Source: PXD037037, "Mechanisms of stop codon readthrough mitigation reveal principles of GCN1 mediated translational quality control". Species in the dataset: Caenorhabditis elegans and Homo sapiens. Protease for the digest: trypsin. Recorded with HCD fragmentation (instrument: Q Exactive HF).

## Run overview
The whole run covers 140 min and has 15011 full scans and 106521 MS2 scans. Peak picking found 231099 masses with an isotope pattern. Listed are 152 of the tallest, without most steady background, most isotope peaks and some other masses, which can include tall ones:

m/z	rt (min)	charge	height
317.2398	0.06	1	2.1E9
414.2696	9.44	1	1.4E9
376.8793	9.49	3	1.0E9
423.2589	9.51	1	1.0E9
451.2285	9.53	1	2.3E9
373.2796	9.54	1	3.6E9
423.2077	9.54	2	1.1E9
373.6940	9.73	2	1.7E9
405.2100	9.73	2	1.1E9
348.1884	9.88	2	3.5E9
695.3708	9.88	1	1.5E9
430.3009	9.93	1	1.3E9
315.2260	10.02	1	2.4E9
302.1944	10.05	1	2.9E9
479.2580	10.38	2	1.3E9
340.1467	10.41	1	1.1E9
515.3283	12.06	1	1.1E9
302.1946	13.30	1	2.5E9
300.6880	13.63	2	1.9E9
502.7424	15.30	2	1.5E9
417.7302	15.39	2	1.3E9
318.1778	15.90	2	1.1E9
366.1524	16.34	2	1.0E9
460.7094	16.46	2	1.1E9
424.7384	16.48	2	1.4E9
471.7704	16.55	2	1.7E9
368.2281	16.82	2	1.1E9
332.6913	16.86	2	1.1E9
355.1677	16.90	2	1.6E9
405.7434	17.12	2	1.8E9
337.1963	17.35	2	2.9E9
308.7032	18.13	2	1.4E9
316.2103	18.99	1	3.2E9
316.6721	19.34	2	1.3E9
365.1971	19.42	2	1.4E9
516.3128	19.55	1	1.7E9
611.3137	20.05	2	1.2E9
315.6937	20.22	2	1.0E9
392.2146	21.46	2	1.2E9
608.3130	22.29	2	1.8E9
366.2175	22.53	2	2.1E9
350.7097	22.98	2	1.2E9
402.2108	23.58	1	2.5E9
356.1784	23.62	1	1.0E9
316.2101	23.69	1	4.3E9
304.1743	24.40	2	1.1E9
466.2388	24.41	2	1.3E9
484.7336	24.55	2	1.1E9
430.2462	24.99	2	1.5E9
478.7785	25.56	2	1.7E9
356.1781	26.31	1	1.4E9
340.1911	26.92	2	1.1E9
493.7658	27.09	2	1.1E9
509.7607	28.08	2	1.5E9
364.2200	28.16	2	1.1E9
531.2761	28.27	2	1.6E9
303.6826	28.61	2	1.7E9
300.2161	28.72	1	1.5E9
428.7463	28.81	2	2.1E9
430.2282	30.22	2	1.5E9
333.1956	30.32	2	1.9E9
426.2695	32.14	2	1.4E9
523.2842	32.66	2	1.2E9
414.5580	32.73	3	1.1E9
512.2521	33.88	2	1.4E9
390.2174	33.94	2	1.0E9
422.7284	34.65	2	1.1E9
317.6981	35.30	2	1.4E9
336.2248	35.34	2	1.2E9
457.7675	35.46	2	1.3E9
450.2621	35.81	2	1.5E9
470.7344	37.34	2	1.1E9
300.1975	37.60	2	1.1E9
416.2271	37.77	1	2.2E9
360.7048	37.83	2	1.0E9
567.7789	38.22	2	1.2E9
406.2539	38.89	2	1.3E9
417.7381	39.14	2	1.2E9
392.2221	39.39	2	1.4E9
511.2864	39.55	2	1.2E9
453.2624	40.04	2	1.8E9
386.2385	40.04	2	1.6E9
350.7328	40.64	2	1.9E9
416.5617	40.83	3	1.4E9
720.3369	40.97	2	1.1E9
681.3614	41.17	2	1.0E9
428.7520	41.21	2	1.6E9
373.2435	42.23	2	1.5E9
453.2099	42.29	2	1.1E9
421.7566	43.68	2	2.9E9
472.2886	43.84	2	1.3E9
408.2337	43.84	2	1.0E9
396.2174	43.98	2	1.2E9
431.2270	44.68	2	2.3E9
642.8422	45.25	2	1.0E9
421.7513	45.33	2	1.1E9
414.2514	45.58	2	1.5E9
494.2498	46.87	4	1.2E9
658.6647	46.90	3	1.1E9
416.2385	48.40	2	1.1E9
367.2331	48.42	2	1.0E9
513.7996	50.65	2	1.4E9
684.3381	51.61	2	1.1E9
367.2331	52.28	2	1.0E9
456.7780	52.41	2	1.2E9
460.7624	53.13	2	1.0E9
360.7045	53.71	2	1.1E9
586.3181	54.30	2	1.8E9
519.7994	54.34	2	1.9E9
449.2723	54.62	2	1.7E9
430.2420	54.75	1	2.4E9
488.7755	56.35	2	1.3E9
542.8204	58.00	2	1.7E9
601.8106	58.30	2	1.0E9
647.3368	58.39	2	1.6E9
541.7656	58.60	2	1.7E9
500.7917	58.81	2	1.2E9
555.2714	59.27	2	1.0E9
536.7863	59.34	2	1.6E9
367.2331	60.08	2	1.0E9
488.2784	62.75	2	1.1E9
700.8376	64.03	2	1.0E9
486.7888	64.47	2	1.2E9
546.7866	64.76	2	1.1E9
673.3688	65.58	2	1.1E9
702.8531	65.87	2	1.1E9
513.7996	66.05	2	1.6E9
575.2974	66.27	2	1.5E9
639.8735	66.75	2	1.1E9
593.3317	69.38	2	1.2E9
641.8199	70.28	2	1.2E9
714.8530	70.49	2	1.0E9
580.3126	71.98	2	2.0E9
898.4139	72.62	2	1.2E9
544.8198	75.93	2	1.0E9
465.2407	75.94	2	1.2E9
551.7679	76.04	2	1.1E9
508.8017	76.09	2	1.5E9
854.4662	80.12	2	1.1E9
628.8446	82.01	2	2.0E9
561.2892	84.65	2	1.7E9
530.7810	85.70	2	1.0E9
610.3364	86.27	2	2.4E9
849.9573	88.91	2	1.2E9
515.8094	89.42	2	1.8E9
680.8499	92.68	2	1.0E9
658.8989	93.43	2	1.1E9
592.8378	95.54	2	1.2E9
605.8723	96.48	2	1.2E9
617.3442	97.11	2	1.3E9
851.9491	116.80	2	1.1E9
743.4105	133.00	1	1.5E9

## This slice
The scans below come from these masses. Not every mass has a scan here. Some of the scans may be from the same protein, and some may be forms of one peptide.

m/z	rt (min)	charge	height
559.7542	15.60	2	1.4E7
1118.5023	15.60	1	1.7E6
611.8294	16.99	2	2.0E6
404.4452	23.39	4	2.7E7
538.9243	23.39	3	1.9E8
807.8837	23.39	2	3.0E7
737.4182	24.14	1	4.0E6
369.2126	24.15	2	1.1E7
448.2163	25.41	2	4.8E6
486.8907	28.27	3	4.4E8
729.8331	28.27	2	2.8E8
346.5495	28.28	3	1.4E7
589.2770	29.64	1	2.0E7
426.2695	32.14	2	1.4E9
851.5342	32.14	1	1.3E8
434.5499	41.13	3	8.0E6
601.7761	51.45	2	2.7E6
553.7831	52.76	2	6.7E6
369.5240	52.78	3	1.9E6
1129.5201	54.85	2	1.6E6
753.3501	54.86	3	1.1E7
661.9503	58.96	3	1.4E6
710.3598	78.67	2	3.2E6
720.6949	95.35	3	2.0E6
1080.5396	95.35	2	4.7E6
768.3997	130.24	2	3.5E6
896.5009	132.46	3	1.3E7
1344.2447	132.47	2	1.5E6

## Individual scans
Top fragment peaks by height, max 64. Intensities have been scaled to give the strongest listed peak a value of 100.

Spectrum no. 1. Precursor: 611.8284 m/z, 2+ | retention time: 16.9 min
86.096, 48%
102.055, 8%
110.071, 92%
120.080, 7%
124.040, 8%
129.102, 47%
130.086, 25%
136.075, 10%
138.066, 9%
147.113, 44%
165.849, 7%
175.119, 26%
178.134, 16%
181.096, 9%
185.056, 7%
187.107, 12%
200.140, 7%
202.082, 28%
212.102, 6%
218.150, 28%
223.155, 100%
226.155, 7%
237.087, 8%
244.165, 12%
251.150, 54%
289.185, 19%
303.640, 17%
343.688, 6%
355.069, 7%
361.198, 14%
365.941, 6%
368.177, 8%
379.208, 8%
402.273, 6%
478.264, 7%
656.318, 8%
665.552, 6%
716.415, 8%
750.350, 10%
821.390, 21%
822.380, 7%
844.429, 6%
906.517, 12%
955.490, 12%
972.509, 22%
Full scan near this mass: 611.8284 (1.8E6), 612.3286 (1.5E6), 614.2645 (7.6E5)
Match: HIQQNEALAAK (prob. 99%)
Peaks accounted for: 147.113 is y1+, 218.150 is y2+, 289.185 is y3+, 402.273 is y4+, 972.509 is y9+, 251.150 is b2+, 379.208 is b3+, 750.350 is b6+, 821.390 is b7+, 129.102 is y1-H2O+, 130.086 is y1-NH3+, 200.140 is y2-H2O+, 955.490 is y9-NH3+, 361.198 is b3-H2O+, 223.155 is a2+, 86.096 is Imm-L/I, 102.055 is Imm-E, 110.071 is Imm-H

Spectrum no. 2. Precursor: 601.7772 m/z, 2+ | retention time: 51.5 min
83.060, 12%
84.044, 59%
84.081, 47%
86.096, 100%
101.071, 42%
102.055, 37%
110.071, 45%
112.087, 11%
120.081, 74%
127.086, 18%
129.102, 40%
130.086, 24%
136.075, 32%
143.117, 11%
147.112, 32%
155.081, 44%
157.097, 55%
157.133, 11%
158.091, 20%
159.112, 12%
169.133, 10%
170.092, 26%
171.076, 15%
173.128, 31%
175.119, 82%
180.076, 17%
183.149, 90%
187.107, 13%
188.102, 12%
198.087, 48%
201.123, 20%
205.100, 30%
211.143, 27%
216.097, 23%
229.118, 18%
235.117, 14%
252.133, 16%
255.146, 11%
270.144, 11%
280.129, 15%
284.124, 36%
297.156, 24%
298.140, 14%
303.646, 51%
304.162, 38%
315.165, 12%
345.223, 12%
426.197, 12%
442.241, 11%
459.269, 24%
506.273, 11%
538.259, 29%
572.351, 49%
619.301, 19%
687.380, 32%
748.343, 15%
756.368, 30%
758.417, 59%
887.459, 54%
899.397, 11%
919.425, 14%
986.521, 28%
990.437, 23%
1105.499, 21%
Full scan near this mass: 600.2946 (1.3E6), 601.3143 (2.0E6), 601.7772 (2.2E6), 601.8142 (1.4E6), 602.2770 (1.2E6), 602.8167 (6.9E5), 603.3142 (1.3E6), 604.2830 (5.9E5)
Match: PGEYSYFSPR (prob. 99%)
Peaks accounted for: 175.119 is y1+, 506.273 is y4+, 756.368 is y6+, 919.425 is y7+, 1105.499 is y9+, 155.081 is b2+, 284.124 is b3+, 158.091 is y1-NH3+, 255.146 is y2-NH3+, 127.086 is a2+, 84.044 is Imm-E-H2O, 102.055 is Imm-E, 112.087 is Imm-R-NH3, 120.081 is Imm-F, 136.075 is Imm-Y

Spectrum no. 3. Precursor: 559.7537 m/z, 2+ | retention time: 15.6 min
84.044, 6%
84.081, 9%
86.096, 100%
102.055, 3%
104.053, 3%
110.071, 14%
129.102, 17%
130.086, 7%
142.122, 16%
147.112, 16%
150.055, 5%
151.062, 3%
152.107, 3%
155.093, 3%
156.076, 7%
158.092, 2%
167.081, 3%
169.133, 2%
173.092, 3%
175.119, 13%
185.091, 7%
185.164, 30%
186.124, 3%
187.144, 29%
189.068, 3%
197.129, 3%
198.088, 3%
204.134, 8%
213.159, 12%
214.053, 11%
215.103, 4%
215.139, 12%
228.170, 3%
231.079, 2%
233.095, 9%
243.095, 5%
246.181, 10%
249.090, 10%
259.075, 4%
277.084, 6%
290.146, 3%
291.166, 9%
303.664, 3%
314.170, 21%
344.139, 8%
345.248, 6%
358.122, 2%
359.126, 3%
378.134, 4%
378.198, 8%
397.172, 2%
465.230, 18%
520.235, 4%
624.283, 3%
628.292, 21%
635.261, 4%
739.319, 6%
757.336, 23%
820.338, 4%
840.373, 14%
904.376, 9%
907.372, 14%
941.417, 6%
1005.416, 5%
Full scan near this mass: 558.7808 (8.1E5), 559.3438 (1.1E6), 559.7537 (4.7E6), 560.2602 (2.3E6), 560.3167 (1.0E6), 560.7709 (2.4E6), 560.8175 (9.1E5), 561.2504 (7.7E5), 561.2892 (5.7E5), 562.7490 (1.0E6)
Match: ITM(+15.99)EYSSSGK (prob. 99%)
Peaks accounted for: 147.112 is y1+, 204.134 is y2+, 291.166 is y3+, 378.198 is y4+, 465.230 is y5+, 628.292 is y6+, 757.336 is y7+, 904.376 is y8+, 1005.416 is y9+, 215.139 is b2+, 129.102 is y1-H2O+, 130.086 is y1-NH3+, 186.124 is y2-H2O+, 739.319 is y7-H2O+, 840.373 is y8-CH4SO+, 941.417 is y9-CH4SO+, 197.129 is b2-H2O+, 187.144 is a2+, 231.079 is int. TM(+15.99)-H2O, 249.090 is int. TM(+15.99), 259.075 is int. M(+15.99)E-H2O, 277.084 is int. M(+15.99)E, 378.134 is int. TM(+15.99)E, 84.044 is Imm-E-H2O, 84.081 is Imm-K-NH3, 86.096 is Imm-L/I, 102.055 is Imm-E, 104.053 is Imm-M
Probable co-eluting peptide: VLSGQDTEDR, 2+, precursor 560.27. Ions: 175.119 is y1+, 213.159 is b2+, 290.146 is y2+, 520.235 is y4+, 635.261 is y5+, 820.338 is y7+, 907.372 is y8+

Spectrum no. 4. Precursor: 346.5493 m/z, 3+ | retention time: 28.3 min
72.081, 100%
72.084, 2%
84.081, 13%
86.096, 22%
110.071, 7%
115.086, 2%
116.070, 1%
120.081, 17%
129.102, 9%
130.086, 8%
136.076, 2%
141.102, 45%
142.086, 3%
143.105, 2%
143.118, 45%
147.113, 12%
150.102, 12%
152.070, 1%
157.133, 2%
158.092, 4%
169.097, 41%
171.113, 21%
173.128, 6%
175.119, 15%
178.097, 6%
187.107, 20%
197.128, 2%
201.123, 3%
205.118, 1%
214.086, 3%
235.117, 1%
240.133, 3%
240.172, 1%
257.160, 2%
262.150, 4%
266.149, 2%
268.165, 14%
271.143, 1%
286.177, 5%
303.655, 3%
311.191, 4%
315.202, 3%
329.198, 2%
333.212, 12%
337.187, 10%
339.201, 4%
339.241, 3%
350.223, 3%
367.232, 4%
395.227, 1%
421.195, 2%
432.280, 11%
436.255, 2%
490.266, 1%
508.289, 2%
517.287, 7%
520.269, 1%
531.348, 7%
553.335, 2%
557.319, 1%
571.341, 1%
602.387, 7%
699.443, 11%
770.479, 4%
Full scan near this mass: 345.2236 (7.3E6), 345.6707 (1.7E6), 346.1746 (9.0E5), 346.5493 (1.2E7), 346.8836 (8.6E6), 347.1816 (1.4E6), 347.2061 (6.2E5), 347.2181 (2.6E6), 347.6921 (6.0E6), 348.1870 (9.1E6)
Match: VAPAPAVVK(+58.01)K (prob. 75%)
Peaks accounted for: 147.113 is y1+, 333.212 is y2+, 432.280 is y3+, 531.348 is y4+, 602.387 is y5+, 699.443 is y6+, 350.223 is y6++, 770.479 is y7+, 171.113 is b2+, 268.165 is b3+, 339.201 is b4+, 436.255 is b5+, 129.102 is y1-H2O+, 130.086 is y1-NH3+, 315.202 is y2-H2O+, 143.118 is a2+, 240.172 is a3+, 141.102 is int. AP-CO, 169.097 is int. AP, 240.133 is int. APA, 266.149 is int. PAP, 286.177 is int. VK(+58.01), 337.187 is int. APAP, 367.232 is int. PAVV, 553.335 is int. PAVVK(+58.01), 72.081 is Imm-V, 84.081 is Imm-K-NH3

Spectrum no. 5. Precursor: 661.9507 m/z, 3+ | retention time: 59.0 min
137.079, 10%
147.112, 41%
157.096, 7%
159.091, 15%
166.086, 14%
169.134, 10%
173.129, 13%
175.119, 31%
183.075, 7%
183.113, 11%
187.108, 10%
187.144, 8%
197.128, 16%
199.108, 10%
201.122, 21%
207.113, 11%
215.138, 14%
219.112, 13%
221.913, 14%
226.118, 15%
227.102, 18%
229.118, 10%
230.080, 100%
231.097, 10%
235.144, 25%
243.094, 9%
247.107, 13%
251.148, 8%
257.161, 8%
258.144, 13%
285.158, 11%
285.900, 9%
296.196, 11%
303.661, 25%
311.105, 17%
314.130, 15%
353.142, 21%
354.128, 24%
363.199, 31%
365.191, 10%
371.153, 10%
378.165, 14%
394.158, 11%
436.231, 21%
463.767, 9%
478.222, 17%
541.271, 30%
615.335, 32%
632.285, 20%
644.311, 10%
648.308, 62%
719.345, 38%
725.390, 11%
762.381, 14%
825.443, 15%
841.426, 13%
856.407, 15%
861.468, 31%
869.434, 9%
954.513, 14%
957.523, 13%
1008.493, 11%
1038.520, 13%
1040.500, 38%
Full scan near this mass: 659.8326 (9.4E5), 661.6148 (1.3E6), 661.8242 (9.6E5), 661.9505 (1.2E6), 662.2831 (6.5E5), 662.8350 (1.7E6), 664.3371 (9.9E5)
Match: YM(+15.99)TETWDPSHAPDNFR picked at isotope +1 (prob. 90%)
Peaks accounted for: 175.119 is y1+, 436.231 is y3+, 648.308 is y5+, 719.345 is y6+, 856.407 is y7+, 1040.500 is y9+, 311.105 is b2+, 247.107 is b2-CH4SO+, 159.091 is Imm-W

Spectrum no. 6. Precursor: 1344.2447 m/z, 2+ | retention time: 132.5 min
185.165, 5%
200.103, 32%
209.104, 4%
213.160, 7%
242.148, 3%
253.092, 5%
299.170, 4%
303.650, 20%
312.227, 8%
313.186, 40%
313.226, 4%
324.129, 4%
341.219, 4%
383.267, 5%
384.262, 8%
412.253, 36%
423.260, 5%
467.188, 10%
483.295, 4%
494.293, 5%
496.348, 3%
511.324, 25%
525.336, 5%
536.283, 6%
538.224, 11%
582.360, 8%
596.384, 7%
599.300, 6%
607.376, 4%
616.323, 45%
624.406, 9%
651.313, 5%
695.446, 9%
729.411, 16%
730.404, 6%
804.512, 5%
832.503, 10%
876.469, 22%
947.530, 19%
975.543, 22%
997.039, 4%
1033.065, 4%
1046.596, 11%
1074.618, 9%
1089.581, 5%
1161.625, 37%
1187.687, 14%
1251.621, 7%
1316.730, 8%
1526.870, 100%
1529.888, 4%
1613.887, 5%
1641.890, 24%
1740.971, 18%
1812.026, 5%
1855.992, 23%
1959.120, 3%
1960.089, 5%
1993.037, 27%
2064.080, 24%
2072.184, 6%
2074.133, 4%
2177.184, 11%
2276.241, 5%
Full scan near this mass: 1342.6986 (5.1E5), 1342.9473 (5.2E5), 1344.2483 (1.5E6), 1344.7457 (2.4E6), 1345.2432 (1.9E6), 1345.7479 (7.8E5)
Match: AQLVVIAHDVDPIELVVFLPALC(+57.02)R (prob. 99%)
Peaks accounted for: 616.323 is y5+, 729.411 is y6+, 876.469 is y7+, 975.543 is y8+, 1074.618 is y9+, 1187.687 is y10+, 1316.730 is y11+, 1526.870 is y13+, 1641.890 is y14+, 1740.971 is y15+, 1855.992 is y16+, 1993.037 is y17+, 997.039 is y17++, 2064.080 is y18+, 2177.184 is y19+, 2276.241 is y20+, 200.103 is b2+, 313.186 is b3+, 412.253 is b4+, 511.324 is b5+, 624.406 is b6+, 695.446 is b7+, 832.503 is b8+, 947.530 is b9+, 1046.596 is b10+, 1161.625 is b11+, 1613.887 is b15+, 1812.026 is b17+, 2072.184 is b19+, 599.300 is y5-NH3+, 494.293 is b5-NH3+, 607.376 is b6-NH3+, 384.262 is a4+, 804.512 is a8+, 185.165 is int. LV-CO, 209.104 is int. AH, 213.160 is int. LV, 242.148 is int. QL, 253.092 is int. HD, 312.227 is int. LVV, 324.129 is int. AHD, 341.219 is int. QLV, 383.267 is int. VVIA, 467.188 is int. HDVD

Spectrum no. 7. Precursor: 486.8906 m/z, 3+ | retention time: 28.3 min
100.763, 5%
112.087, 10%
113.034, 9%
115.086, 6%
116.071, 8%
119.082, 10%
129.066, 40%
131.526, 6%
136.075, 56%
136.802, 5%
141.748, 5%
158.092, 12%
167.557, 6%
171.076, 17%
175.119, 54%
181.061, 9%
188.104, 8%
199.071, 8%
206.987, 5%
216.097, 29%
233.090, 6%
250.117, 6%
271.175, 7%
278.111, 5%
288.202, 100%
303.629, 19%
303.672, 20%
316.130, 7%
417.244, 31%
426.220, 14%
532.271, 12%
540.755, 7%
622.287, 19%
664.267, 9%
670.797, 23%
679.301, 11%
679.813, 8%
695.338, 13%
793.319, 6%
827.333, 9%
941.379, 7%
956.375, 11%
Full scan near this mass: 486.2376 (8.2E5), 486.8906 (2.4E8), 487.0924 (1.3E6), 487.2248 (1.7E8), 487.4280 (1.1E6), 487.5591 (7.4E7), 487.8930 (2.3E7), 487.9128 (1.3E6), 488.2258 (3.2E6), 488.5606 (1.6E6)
Match: TNYNDRYDEIR (prob. 99%)
Peaks accounted for: 175.119 is y1+, 288.202 is y2+, 417.244 is y3+, 532.271 is y4+, 695.338 is y5+, 426.220 is y6++, 540.755 is y8++, 622.287 is y9++, 216.097 is b2+, 158.092 is y1-NH3+, 271.175 is y2-NH3+, 670.797 is y10-NH3++, 199.071 is b2-NH3+, 188.104 is a2+, 250.117 is int. NY-CO, 278.111 is int. NY, 112.087 is Imm-R-NH3, 136.075 is Imm-Y

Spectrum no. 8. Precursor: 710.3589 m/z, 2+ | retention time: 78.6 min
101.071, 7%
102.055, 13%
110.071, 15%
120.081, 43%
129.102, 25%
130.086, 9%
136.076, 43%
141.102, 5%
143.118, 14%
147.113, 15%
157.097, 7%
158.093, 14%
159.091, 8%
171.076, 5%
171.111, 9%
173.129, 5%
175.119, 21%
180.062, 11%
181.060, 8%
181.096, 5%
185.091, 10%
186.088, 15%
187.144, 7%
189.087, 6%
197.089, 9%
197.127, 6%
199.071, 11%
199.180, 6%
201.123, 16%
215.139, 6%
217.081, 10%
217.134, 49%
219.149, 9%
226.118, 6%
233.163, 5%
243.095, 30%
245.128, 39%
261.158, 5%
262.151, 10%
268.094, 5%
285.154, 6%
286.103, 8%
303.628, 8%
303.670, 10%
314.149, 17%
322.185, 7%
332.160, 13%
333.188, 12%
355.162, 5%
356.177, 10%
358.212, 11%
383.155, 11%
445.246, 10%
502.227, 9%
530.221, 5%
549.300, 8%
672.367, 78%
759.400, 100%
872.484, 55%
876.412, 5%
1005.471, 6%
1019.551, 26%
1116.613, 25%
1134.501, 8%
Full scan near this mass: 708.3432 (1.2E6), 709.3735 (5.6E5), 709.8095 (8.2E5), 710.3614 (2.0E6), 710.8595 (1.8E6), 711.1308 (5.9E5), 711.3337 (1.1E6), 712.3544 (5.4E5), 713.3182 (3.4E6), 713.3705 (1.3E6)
Match: ESSPFLSPLEASR (prob. 99%)
Peaks accounted for: 175.119 is y1+, 262.151 is y2+, 333.188 is y3+, 672.367 is y6+, 759.400 is y7+, 872.484 is y8+, 1019.551 is y9+, 1116.613 is y10+, 217.081 is b2+, 158.093 is y1-NH3+, 199.071 is b2-H2O+, 286.103 is b3-H2O+, 383.155 is b4-H2O+, 530.221 is b5-H2O+, 102.055 is a1+, 189.087 is a2+, 157.097 is int. SP-CO, 173.129 is int. LS-CO, 185.091 is int. SP, 201.123 is int. LS, 217.134 is int. PF-CO, 233.163 is int. FL-CO, 245.128 is int. PF, 261.158 is int. FL, 314.149 is int. SPF-H2O, 332.160 is int. SPF, 358.212 is int. PFL, 445.246 is int. SPFL, 120.081 is Imm-F

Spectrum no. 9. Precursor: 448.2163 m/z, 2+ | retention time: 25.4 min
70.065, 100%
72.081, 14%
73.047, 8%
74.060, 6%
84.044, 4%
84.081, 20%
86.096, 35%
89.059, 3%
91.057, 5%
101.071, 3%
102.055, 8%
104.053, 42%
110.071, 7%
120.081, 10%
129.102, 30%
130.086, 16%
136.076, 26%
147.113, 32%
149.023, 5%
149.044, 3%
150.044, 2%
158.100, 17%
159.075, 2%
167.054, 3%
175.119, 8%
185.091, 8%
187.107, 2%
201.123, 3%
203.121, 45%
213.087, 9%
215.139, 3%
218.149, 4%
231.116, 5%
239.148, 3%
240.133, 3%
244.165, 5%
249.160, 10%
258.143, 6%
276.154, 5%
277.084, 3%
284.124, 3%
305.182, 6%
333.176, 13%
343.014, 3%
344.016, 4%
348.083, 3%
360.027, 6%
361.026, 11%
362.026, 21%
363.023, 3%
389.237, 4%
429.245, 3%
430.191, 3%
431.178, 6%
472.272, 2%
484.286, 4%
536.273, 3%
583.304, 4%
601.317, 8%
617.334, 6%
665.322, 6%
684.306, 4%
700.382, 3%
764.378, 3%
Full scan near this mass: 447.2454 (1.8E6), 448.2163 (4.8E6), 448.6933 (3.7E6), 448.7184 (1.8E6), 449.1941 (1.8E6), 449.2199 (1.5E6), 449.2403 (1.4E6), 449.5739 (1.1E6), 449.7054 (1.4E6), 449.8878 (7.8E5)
Match: MVEM(+15.99)LEK (prob. 99%)
Peaks accounted for: 147.113 is y1+, 276.154 is y2+, 389.237 is y3+, 536.273 is y4+, 665.322 is y5+, 764.378 is y6+, 231.116 is b2+, 129.102 is y1-H2O+, 130.086 is y1-NH3+, 258.143 is y2-H2O+, 472.272 is y4-CH4SO+, 601.317 is y5-CH4SO+, 700.382 is y6-CH4SO+, 203.121 is a2+, 72.081 is Imm-V, 84.044 is Imm-E-H2O, 84.081 is Imm-K-NH3, 86.096 is Imm-L/I, 102.055 is Imm-E, 104.053 is Imm-M

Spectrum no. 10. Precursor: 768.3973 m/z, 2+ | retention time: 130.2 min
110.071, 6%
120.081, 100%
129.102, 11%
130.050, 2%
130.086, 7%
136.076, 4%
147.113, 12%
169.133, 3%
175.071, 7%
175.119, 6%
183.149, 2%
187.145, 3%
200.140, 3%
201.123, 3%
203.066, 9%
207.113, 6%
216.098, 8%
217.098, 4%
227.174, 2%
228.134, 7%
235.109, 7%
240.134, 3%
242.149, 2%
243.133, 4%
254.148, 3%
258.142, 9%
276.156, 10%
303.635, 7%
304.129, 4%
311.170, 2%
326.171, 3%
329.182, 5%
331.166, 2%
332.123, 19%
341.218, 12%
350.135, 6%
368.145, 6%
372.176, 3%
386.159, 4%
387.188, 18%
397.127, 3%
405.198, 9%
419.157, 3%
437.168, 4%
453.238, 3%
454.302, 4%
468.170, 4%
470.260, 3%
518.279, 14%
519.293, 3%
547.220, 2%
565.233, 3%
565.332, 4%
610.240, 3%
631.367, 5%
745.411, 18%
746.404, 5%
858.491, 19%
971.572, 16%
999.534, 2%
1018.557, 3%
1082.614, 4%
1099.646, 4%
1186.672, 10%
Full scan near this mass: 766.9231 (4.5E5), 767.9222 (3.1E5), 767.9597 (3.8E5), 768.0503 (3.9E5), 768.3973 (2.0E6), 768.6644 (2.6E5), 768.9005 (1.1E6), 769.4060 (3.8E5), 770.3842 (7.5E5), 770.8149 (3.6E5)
Match: DSFSQLINLLEEK (prob. 99%)
Peaks accounted for: 147.113 is y1+, 276.156 is y2+, 405.198 is y3+, 518.279 is y4+, 631.367 is y5+, 745.411 is y6+, 858.491 is y7+, 971.572 is y8+, 1099.646 is y9+, 1186.672 is y10+, 203.066 is b2+, 350.135 is b3+, 437.168 is b4+, 129.102 is y1-H2O+, 130.086 is y1-NH3+, 258.142 is y2-H2O+, 387.188 is y3-H2O+, 1082.614 is y9-NH3+, 332.123 is b3-H2O+, 419.157 is b4-H2O+, 547.220 is b5-H2O+, 175.071 is a2+, 200.140 is int. IN-CO, 207.113 is int. SF-CO, 216.098 is int. SQ, 217.098 is int. SF-H2O, 227.174 is int. LI, 228.134 is int. IN, 235.109 is int. SF, 242.149 is int. QL, 243.133 is int. LE, 311.170 is int. SQL-H2O, 329.182 is int. SQL, 341.218 is int. LIN, 372.176 is int. LEE, 454.302 is int. LINL, 470.260 is int. NLLE, 120.081 is Imm-F

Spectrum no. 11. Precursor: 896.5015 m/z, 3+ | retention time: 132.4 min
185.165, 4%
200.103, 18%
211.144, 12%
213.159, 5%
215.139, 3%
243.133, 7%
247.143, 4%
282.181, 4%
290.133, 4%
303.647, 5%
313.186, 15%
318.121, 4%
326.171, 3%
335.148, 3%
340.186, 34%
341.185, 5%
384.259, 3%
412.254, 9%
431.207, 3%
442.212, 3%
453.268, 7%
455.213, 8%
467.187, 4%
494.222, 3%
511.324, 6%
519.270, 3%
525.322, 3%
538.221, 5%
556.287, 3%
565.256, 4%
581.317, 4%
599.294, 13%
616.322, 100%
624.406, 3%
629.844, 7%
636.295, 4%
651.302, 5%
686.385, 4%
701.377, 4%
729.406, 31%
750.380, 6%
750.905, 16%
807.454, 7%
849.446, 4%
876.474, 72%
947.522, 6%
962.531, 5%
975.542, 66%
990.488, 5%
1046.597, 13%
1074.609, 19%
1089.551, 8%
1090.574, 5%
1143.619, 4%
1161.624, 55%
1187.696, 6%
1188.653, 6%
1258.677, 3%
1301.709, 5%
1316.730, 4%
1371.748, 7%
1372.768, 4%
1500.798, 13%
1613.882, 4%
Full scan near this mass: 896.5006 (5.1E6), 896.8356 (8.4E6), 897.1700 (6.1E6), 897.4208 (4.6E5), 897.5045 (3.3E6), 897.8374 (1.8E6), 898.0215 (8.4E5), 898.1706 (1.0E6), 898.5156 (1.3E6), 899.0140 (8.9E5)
Same neutral mass as scan 6, in a different charge state and at about the same time. Shared peaks include that scan's b15+, y5+, y6+, y7+, y8+, y9+, y10+ and y11+.
Match: AQLVVIAHDVDPIELVVFLPALC(+57.02)R (prob. 99%)
Peaks accounted for: 335.148 is y2+, 519.270 is y4+, 616.322 is y5+, 729.406 is y6+, 876.474 is y7+, 975.542 is y8+, 1074.609 is y9+, 1187.696 is y10+, 1316.730 is y11+, 200.103 is b2+, 313.186 is b3+, 412.254 is b4+, 511.324 is b5+, 624.406 is b6+, 947.522 is b9+, 1046.597 is b10+, 1161.624 is b11+, 581.317 is b11++, 1258.677 is b12+, 629.844 is b12++, 1371.748 is b13+, 686.385 is b13++, 1500.798 is b14+, 750.905 is b14++, 1613.882 is b15+, 807.454 is b15++, 318.121 is y2-NH3+, 431.207 is y3-NH3+, 599.294 is y5-NH3+, 1143.619 is b11-H2O+, 384.259 is a4+, 185.165 is int. LV-CO, 211.144 is int. PI, 213.159 is int. LV, 215.139 is int. IE-CO, 243.133 is int. IE, 247.143 is int. VF, 282.181 is int. LPA, 326.171 is int. DPI, 340.186 is int. PIE, 442.212 is int. PALC(+57.02), 453.268 is int. PIEL, 455.213 is int. DPIE, 467.187 is int. HDVD

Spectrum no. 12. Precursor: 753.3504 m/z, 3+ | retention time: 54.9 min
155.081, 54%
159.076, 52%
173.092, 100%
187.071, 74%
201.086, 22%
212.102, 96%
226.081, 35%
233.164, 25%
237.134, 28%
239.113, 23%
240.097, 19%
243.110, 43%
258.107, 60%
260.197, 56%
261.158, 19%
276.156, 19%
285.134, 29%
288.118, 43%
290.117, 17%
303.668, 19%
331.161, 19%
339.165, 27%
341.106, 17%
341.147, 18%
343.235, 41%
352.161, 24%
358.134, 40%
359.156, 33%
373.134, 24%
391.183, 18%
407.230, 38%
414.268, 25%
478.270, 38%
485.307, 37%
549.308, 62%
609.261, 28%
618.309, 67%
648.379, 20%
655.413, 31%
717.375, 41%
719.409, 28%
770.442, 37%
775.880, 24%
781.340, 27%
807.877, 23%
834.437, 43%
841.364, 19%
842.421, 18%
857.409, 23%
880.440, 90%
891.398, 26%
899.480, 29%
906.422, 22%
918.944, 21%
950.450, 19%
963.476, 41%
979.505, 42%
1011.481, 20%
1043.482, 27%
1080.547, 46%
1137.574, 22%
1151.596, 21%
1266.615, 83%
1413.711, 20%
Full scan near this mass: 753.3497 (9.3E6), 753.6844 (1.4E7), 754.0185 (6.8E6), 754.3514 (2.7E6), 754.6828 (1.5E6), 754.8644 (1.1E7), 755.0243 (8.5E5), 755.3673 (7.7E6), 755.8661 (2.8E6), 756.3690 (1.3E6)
Match: ATGEADVHFETHEDAVAAM(+15.99)LK (prob. 99%)
Peaks accounted for: 260.197 is y2+, 407.230 is y3+, 478.270 is y4+, 549.308 is y5+, 648.379 is y6+, 719.409 is y7+, 834.437 is y8+, 963.476 is y9+, 807.877 is y14++, 857.409 is y15++, 950.450 is y17++, 1043.482 is y19++, 173.092 is b2+, 359.156 is b4+, 781.340 is b8+, 391.183 is b8++, 343.235 is y3-CH4SO+, 414.268 is y4-CH4SO+, 485.307 is y5-CH4SO+, 655.413 is y7-CH4SO+, 770.442 is y8-CH4SO+, 899.480 is y9-CH4SO+, 775.880 is y14-CH4SO++, 906.422 is y16-NH3++, 1011.481 is y19-CH4SO++, 155.081 is b2-H2O+, 212.102 is b3-H2O+, 341.147 is b4-H2O+, 331.161 is a4+, 240.097 is int. GEA-H2O, 258.107 is int. GEA, 288.118 is int. TGE, 290.117 is int. AAM(+15.99), 352.161 is int. DVH, 373.134 is int. GEAD

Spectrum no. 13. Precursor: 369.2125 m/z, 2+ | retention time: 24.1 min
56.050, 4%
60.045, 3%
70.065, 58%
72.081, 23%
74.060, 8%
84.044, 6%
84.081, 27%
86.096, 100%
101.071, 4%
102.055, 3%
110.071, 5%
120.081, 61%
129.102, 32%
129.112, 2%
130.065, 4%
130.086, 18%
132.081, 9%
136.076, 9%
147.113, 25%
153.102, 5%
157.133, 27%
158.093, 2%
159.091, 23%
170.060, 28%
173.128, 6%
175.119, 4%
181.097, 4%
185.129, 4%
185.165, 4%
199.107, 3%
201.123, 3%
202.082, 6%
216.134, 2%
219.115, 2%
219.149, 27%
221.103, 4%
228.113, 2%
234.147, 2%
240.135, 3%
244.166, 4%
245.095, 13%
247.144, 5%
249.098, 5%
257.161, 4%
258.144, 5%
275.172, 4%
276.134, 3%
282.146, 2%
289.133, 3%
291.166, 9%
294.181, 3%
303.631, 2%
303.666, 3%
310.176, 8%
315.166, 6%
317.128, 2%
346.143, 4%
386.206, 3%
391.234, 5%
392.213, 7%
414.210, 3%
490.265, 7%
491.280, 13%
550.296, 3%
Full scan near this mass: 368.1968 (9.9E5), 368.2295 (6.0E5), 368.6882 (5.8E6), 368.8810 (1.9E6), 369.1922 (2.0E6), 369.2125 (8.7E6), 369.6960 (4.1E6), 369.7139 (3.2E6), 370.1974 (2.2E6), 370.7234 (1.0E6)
Match: FVVTGSK (prob. 98%)
Peaks accounted for: 147.113 is y1+, 234.147 is y2+, 291.166 is y3+, 392.213 is y4+, 491.280 is y5+, 247.144 is b2+, 129.102 is y1-H2O+, 130.086 is y1-NH3+, 216.134 is y2-H2O+, 219.149 is a2+, 240.135 is int. VTG-H2O, 258.144 is int. VTG, 60.045 is Imm-S, 72.081 is Imm-V, 74.060 is Imm-T, 84.081 is Imm-K-NH3, 120.081 is Imm-F

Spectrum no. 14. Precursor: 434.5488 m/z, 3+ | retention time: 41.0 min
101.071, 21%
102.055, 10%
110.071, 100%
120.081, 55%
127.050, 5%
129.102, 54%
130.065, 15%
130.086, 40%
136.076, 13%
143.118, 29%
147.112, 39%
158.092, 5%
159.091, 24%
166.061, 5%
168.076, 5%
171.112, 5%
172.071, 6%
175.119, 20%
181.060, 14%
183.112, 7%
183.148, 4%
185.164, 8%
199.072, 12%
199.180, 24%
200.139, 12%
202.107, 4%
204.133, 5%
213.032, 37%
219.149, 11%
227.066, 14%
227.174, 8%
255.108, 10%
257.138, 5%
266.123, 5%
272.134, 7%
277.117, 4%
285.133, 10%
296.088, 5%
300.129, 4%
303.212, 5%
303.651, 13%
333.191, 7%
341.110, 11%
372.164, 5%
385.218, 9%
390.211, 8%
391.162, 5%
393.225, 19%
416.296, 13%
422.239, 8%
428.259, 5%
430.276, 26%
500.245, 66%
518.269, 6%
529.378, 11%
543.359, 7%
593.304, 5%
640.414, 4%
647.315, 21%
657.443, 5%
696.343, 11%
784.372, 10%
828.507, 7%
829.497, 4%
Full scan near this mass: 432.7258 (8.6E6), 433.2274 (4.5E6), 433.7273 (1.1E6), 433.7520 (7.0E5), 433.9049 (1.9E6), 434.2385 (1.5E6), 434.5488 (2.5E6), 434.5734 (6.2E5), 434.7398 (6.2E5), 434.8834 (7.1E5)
Match: DRLDFHQGWK (prob. 99%)
Peaks accounted for: 147.112 is y1+, 333.191 is y2+, 390.211 is y3+, 518.269 is y4+, 272.134 is b2+, 385.218 is b3+, 500.245 is b4+, 647.315 is b5+, 784.372 is b6+, 129.102 is y1-H2O+, 130.086 is y1-NH3+, 255.108 is b2-NH3+, 257.138 is int. FH-CO, 266.123 is int. HQ, 285.133 is int. FH, 372.164 is int. QGW, 101.071 is Imm-Q, 110.071 is Imm-H, 120.081 is Imm-F, 159.091 is Imm-W

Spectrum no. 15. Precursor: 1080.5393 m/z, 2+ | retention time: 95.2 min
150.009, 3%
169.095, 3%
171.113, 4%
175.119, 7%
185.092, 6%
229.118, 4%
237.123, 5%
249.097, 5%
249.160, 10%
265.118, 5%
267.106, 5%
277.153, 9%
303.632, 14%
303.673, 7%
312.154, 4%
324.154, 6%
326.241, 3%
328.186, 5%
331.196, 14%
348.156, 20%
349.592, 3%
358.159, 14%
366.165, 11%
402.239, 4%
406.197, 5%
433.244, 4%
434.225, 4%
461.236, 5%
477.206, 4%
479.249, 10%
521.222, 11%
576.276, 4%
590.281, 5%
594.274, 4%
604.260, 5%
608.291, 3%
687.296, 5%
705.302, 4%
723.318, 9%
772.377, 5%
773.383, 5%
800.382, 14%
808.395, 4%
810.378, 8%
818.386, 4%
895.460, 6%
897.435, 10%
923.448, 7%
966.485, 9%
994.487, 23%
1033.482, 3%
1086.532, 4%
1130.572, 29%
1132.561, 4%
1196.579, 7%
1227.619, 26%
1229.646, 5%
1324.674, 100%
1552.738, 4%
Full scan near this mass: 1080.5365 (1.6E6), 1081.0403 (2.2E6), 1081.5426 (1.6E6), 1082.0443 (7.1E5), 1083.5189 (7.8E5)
Match: TTYLEDLPPPPEYELAPSK (prob. 99%)
Peaks accounted for: 331.196 is y3+, 1130.572 is y10+, 1227.619 is y11+, 1324.674 is y12+, 366.165 is b3+, 479.249 is b4+, 608.291 is b5+, 723.318 is b6+, 185.092 is b2-H2O+, 348.156 is b3-H2O+, 461.236 is b4-H2O+, 590.281 is b5-H2O+, 705.302 is b6-H2O+, 818.386 is b7-H2O+, 169.095 is int. AP, 229.118 is int. DL, 237.123 is int. TY-CO, 249.160 is int. YL-CO, 265.118 is int. TY, 277.153 is int. YL, 324.154 is int. PPE, 358.159 is int. LED, 406.197 is int. YLE, 521.222 is int. YLED

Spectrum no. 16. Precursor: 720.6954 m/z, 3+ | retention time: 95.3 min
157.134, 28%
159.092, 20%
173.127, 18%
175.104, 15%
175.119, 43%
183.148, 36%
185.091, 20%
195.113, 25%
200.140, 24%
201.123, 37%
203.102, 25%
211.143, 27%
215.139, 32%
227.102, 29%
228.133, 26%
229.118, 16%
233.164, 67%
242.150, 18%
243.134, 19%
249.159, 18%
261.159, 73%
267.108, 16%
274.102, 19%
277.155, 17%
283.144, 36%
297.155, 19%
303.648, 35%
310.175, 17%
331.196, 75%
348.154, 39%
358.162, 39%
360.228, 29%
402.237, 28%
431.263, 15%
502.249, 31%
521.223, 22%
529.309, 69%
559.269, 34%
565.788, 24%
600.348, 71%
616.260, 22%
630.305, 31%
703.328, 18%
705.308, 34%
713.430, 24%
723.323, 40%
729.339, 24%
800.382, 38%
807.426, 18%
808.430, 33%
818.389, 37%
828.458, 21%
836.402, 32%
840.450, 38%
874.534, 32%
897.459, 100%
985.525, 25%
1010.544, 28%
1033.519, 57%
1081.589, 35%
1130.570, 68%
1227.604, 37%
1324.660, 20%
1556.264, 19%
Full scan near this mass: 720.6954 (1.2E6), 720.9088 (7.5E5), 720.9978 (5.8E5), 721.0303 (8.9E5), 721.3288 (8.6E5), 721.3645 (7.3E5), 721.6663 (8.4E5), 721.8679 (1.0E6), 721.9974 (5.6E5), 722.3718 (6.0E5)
The same neutral mass as scan 15, at another charge and at about the same time. The peaks in common include that scan's b6+, y3+, y10+, y11+ and y12+.
Match: TTYLEDLPPPPEYELAPSK (prob. 99%)
Peaks accounted for: 331.196 is y3+, 402.237 is y4+, 807.426 is y7+, 1033.519 is y9+, 1130.570 is y10+, 565.788 is y10++, 1227.604 is y11+, 1324.660 is y12+, 203.102 is b2+, 723.323 is b6+, 836.402 is b7+, 249.159 is y5-H2O++, 185.091 is b2-H2O+, 348.154 is b3-H2O+, 705.308 is b6-H2O+, 818.389 is b7-H2O+, 175.104 is a2+, 358.162 is int. LED, 521.223 is int. YLED, 616.260 is int. PPEYE, 703.328 is int. PEYELA, 729.339 is int. PPEYEL

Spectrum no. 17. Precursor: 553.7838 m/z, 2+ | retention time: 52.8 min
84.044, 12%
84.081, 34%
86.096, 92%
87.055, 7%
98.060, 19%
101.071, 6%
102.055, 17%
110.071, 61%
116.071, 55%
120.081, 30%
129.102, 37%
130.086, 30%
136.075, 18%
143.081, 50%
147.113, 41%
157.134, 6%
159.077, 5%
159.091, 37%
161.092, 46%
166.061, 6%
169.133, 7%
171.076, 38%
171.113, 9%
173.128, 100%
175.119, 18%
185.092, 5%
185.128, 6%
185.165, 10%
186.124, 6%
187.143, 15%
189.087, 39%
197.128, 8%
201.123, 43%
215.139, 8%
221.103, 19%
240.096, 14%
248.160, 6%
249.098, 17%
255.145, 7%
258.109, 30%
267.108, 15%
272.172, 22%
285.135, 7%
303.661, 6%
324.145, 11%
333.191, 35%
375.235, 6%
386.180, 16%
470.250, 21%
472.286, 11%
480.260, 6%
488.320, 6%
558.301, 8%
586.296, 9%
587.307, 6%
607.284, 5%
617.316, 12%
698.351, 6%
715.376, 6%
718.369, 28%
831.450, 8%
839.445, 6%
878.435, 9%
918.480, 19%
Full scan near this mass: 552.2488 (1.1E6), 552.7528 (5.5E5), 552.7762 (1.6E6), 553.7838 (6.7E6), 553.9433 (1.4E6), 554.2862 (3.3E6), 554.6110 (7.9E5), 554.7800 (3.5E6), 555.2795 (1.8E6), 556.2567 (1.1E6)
Match: STSLTFHWK (prob. 99%)
Peaks accounted for: 147.113 is y1+, 333.191 is y2+, 470.250 is y3+, 617.316 is y4+, 718.369 is y5+, 831.450 is y6+, 918.480 is y7+, 189.087 is b2+, 129.102 is y1-H2O+, 130.086 is y1-NH3+, 171.076 is b2-H2O+, 258.109 is b3-H2O+, 161.092 is a2+, 173.128 is int. SL-CO, 187.143 is int. LT-CO, 197.128 is int. LT-H2O, 201.123 is int. SL, 215.139 is int. LT, 285.135 is int. FH, 324.145 is int. HW, 386.180 is int. TFH, 84.081 is Imm-K-NH3, 86.096 is Imm-L/I, 110.071 is Imm-H, 120.081 is Imm-F, 159.091 is Imm-W

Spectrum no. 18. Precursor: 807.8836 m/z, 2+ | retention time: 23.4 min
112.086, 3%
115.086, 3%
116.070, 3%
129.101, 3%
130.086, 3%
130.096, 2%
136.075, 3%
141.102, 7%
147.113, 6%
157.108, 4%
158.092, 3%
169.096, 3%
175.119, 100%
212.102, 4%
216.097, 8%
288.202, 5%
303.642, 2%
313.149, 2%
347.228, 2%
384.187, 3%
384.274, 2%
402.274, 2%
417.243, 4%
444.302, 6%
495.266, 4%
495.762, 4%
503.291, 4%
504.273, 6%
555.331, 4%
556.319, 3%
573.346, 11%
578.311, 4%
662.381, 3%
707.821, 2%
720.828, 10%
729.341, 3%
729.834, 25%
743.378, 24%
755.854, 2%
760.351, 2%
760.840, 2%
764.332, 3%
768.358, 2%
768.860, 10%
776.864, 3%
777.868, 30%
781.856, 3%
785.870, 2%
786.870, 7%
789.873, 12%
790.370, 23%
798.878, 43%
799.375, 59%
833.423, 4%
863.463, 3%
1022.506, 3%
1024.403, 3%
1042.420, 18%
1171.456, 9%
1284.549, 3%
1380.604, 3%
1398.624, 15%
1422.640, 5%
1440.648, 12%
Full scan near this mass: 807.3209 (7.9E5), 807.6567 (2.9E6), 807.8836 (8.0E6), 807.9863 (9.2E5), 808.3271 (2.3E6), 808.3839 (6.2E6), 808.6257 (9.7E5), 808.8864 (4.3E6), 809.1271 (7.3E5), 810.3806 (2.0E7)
Relative to scan 7, the neutral mass is about 156.10 Da heavier. Recurring here: scan 7's b2+ and y1+. Moved by the same mass, divided by the ion's charge: that scan's y2+ to 444.302 (y3+ here), y3+ to 573.346 (y4+ here), y6++ to 504.273 (y7++ here).
Match: TNYNDRYDEIRR (prob. 99%)
Peaks accounted for: 175.119 is y1+, 444.302 is y3+, 573.346 is y4+, 504.273 is y7++, 216.097 is b2+, 764.332 is b6+, 1042.420 is b8+, 1171.456 is b9+, 1284.549 is b10+, 1440.648 is b11+, 720.828 is b11++, 157.108 is y1-H2O+, 158.092 is y1-NH3+, 555.331 is y4-H2O+, 556.319 is y4-NH3+, 833.423 is y6-H2O+, 495.266 is y7-H2O++, 495.762 is y7-NH3++, 1024.403 is b8-H2O+, 1422.640 is b11-H2O+, 798.878 is parent-H2O++, 799.375 is parent-NH3++, 112.086 is Imm-R-NH3, 136.075 is Imm-Y

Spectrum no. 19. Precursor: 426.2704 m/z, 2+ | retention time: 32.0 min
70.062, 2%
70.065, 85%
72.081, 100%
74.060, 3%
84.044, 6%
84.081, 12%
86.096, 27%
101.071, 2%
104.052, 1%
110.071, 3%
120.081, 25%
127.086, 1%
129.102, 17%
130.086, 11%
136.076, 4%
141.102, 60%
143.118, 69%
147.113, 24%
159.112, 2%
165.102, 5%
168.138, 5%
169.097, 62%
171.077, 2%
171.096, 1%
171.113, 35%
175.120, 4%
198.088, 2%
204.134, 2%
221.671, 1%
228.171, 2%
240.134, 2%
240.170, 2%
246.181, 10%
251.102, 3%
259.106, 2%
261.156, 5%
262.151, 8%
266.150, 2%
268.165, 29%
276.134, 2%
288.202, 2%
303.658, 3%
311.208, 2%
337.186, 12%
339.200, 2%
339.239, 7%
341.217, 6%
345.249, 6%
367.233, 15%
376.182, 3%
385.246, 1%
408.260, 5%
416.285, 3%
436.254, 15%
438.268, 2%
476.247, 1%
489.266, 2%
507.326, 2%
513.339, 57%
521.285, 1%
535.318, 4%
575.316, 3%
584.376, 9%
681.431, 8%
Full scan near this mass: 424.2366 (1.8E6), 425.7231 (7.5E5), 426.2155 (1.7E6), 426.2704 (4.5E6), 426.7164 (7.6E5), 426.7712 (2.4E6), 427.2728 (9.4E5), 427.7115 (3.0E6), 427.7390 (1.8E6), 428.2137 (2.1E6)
Match: VAPAPAVVK (prob. 99%)
Peaks accounted for: 147.113 is y1+, 246.181 is y2+, 345.249 is y3+, 416.285 is y4+, 513.339 is y5+, 584.376 is y6+, 681.431 is y7+, 341.217 is y7++, 171.113 is b2+, 268.165 is b3+, 339.200 is b4+, 436.254 is b5+, 129.102 is y1-H2O+, 130.086 is y1-NH3+, 228.171 is y2-H2O+, 143.118 is a2+, 240.170 is a3+, 311.208 is a4+, 408.260 is a5+, 141.102 is int. AP-CO, 169.097 is int. AP, 240.134 is int. APA, 266.150 is int. PAP, 337.186 is int. APAP, 367.233 is int. PAVV, 70.065 is Imm-P, 72.081 is Imm-V, 84.081 is Imm-K-NH3

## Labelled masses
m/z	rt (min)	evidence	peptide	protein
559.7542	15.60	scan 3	ITM(+15.99)EYSSSGK	GRSF1
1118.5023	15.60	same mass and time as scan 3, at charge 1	ITM(+15.99)EYSSSGK	GRSF1
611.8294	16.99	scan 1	HIQQNEALAAK	TIMM9
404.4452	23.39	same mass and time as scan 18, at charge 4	TNYNDRYDEIRR	RPL7A
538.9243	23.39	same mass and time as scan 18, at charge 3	TNYNDRYDEIRR	RPL7A
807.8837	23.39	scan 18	TNYNDRYDEIRR	RPL7A
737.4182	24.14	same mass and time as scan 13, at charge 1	FVVTGSK	PAK1IP1
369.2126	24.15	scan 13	FVVTGSK	PAK1IP1
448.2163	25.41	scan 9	MVEM(+15.99)LEK	PAK1IP1
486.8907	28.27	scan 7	TNYNDRYDEIR	RPL7A
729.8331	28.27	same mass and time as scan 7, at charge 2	TNYNDRYDEIR	RPL7A
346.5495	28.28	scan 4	VAPAPAVVK(+58.01)K (uncertain)	RPL7A, if the peptide is right
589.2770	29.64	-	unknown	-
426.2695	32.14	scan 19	VAPAPAVVK	RPL7A
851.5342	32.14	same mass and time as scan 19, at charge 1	VAPAPAVVK	RPL7A
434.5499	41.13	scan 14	DRLDFHQGWK	SENP3
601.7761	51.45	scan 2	PGEYSYFSPR	NCAPH
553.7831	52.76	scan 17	STSLTFHWK	SENP3
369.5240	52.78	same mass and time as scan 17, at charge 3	STSLTFHWK	SENP3
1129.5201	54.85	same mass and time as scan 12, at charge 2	ATGEADVHFETHEDAVAAM(+15.99)LK	GRSF1
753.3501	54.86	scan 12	ATGEADVHFETHEDAVAAM(+15.99)LK	GRSF1
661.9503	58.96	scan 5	YM(+15.99)TETWDPSHAPDNFR picked at isotope +1	SLC12A4
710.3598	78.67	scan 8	ESSPFLSPLEASR	SLC12A4
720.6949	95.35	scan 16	TTYLEDLPPPPEYELAPSK	GRSF1
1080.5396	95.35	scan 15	TTYLEDLPPPPEYELAPSK	GRSF1
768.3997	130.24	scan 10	DSFSQLINLLEEK	ARL15
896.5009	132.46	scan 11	AQLVVIAHDVDPIELVVFLPALC(+57.02)R	RPL7A
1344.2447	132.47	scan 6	AQLVVIAHDVDPIELVVFLPALC(+57.02)R	RPL7A

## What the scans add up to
- Scans 3, 12, 15 and 16: 3 peptides of G-rich sequence factor 1 (GRSF1, Q12849, Homo sapiens). These scans cover residues 123-141 and 429-459 of its 480 residues.
- Scans 5 and 8: 2 peptides of Solute carrier family 12 member 4 (SLC12A4, Q9UP95, Homo sapiens). These scans cover residues 45-57 and 989-1004 of its 1085 residues.
- Scans 6, 7, 11, 18 and 19: 4 peptides of Large ribosomal subunit protein eL8 (RPL7A, P62424, Homo sapiens). These scans cover residues 12-20, 152-175 and 224-235 of its 266 residues. Scan 4 may belong here too.
- Scans 9 and 13: 2 peptides of p21-activated protein kinase-interacting protein 1 (PAK1IP1, Q9NWT1, Homo sapiens). These scans cover residues 54-60 and 375-381 of its 392 residues.
- Scans 14 and 17: 2 peptides of Sentrin-specific protease 3 (SENP3, Q9H4L4, Homo sapiens). These scans cover residues 141-149 and 507-516 of its 574 residues.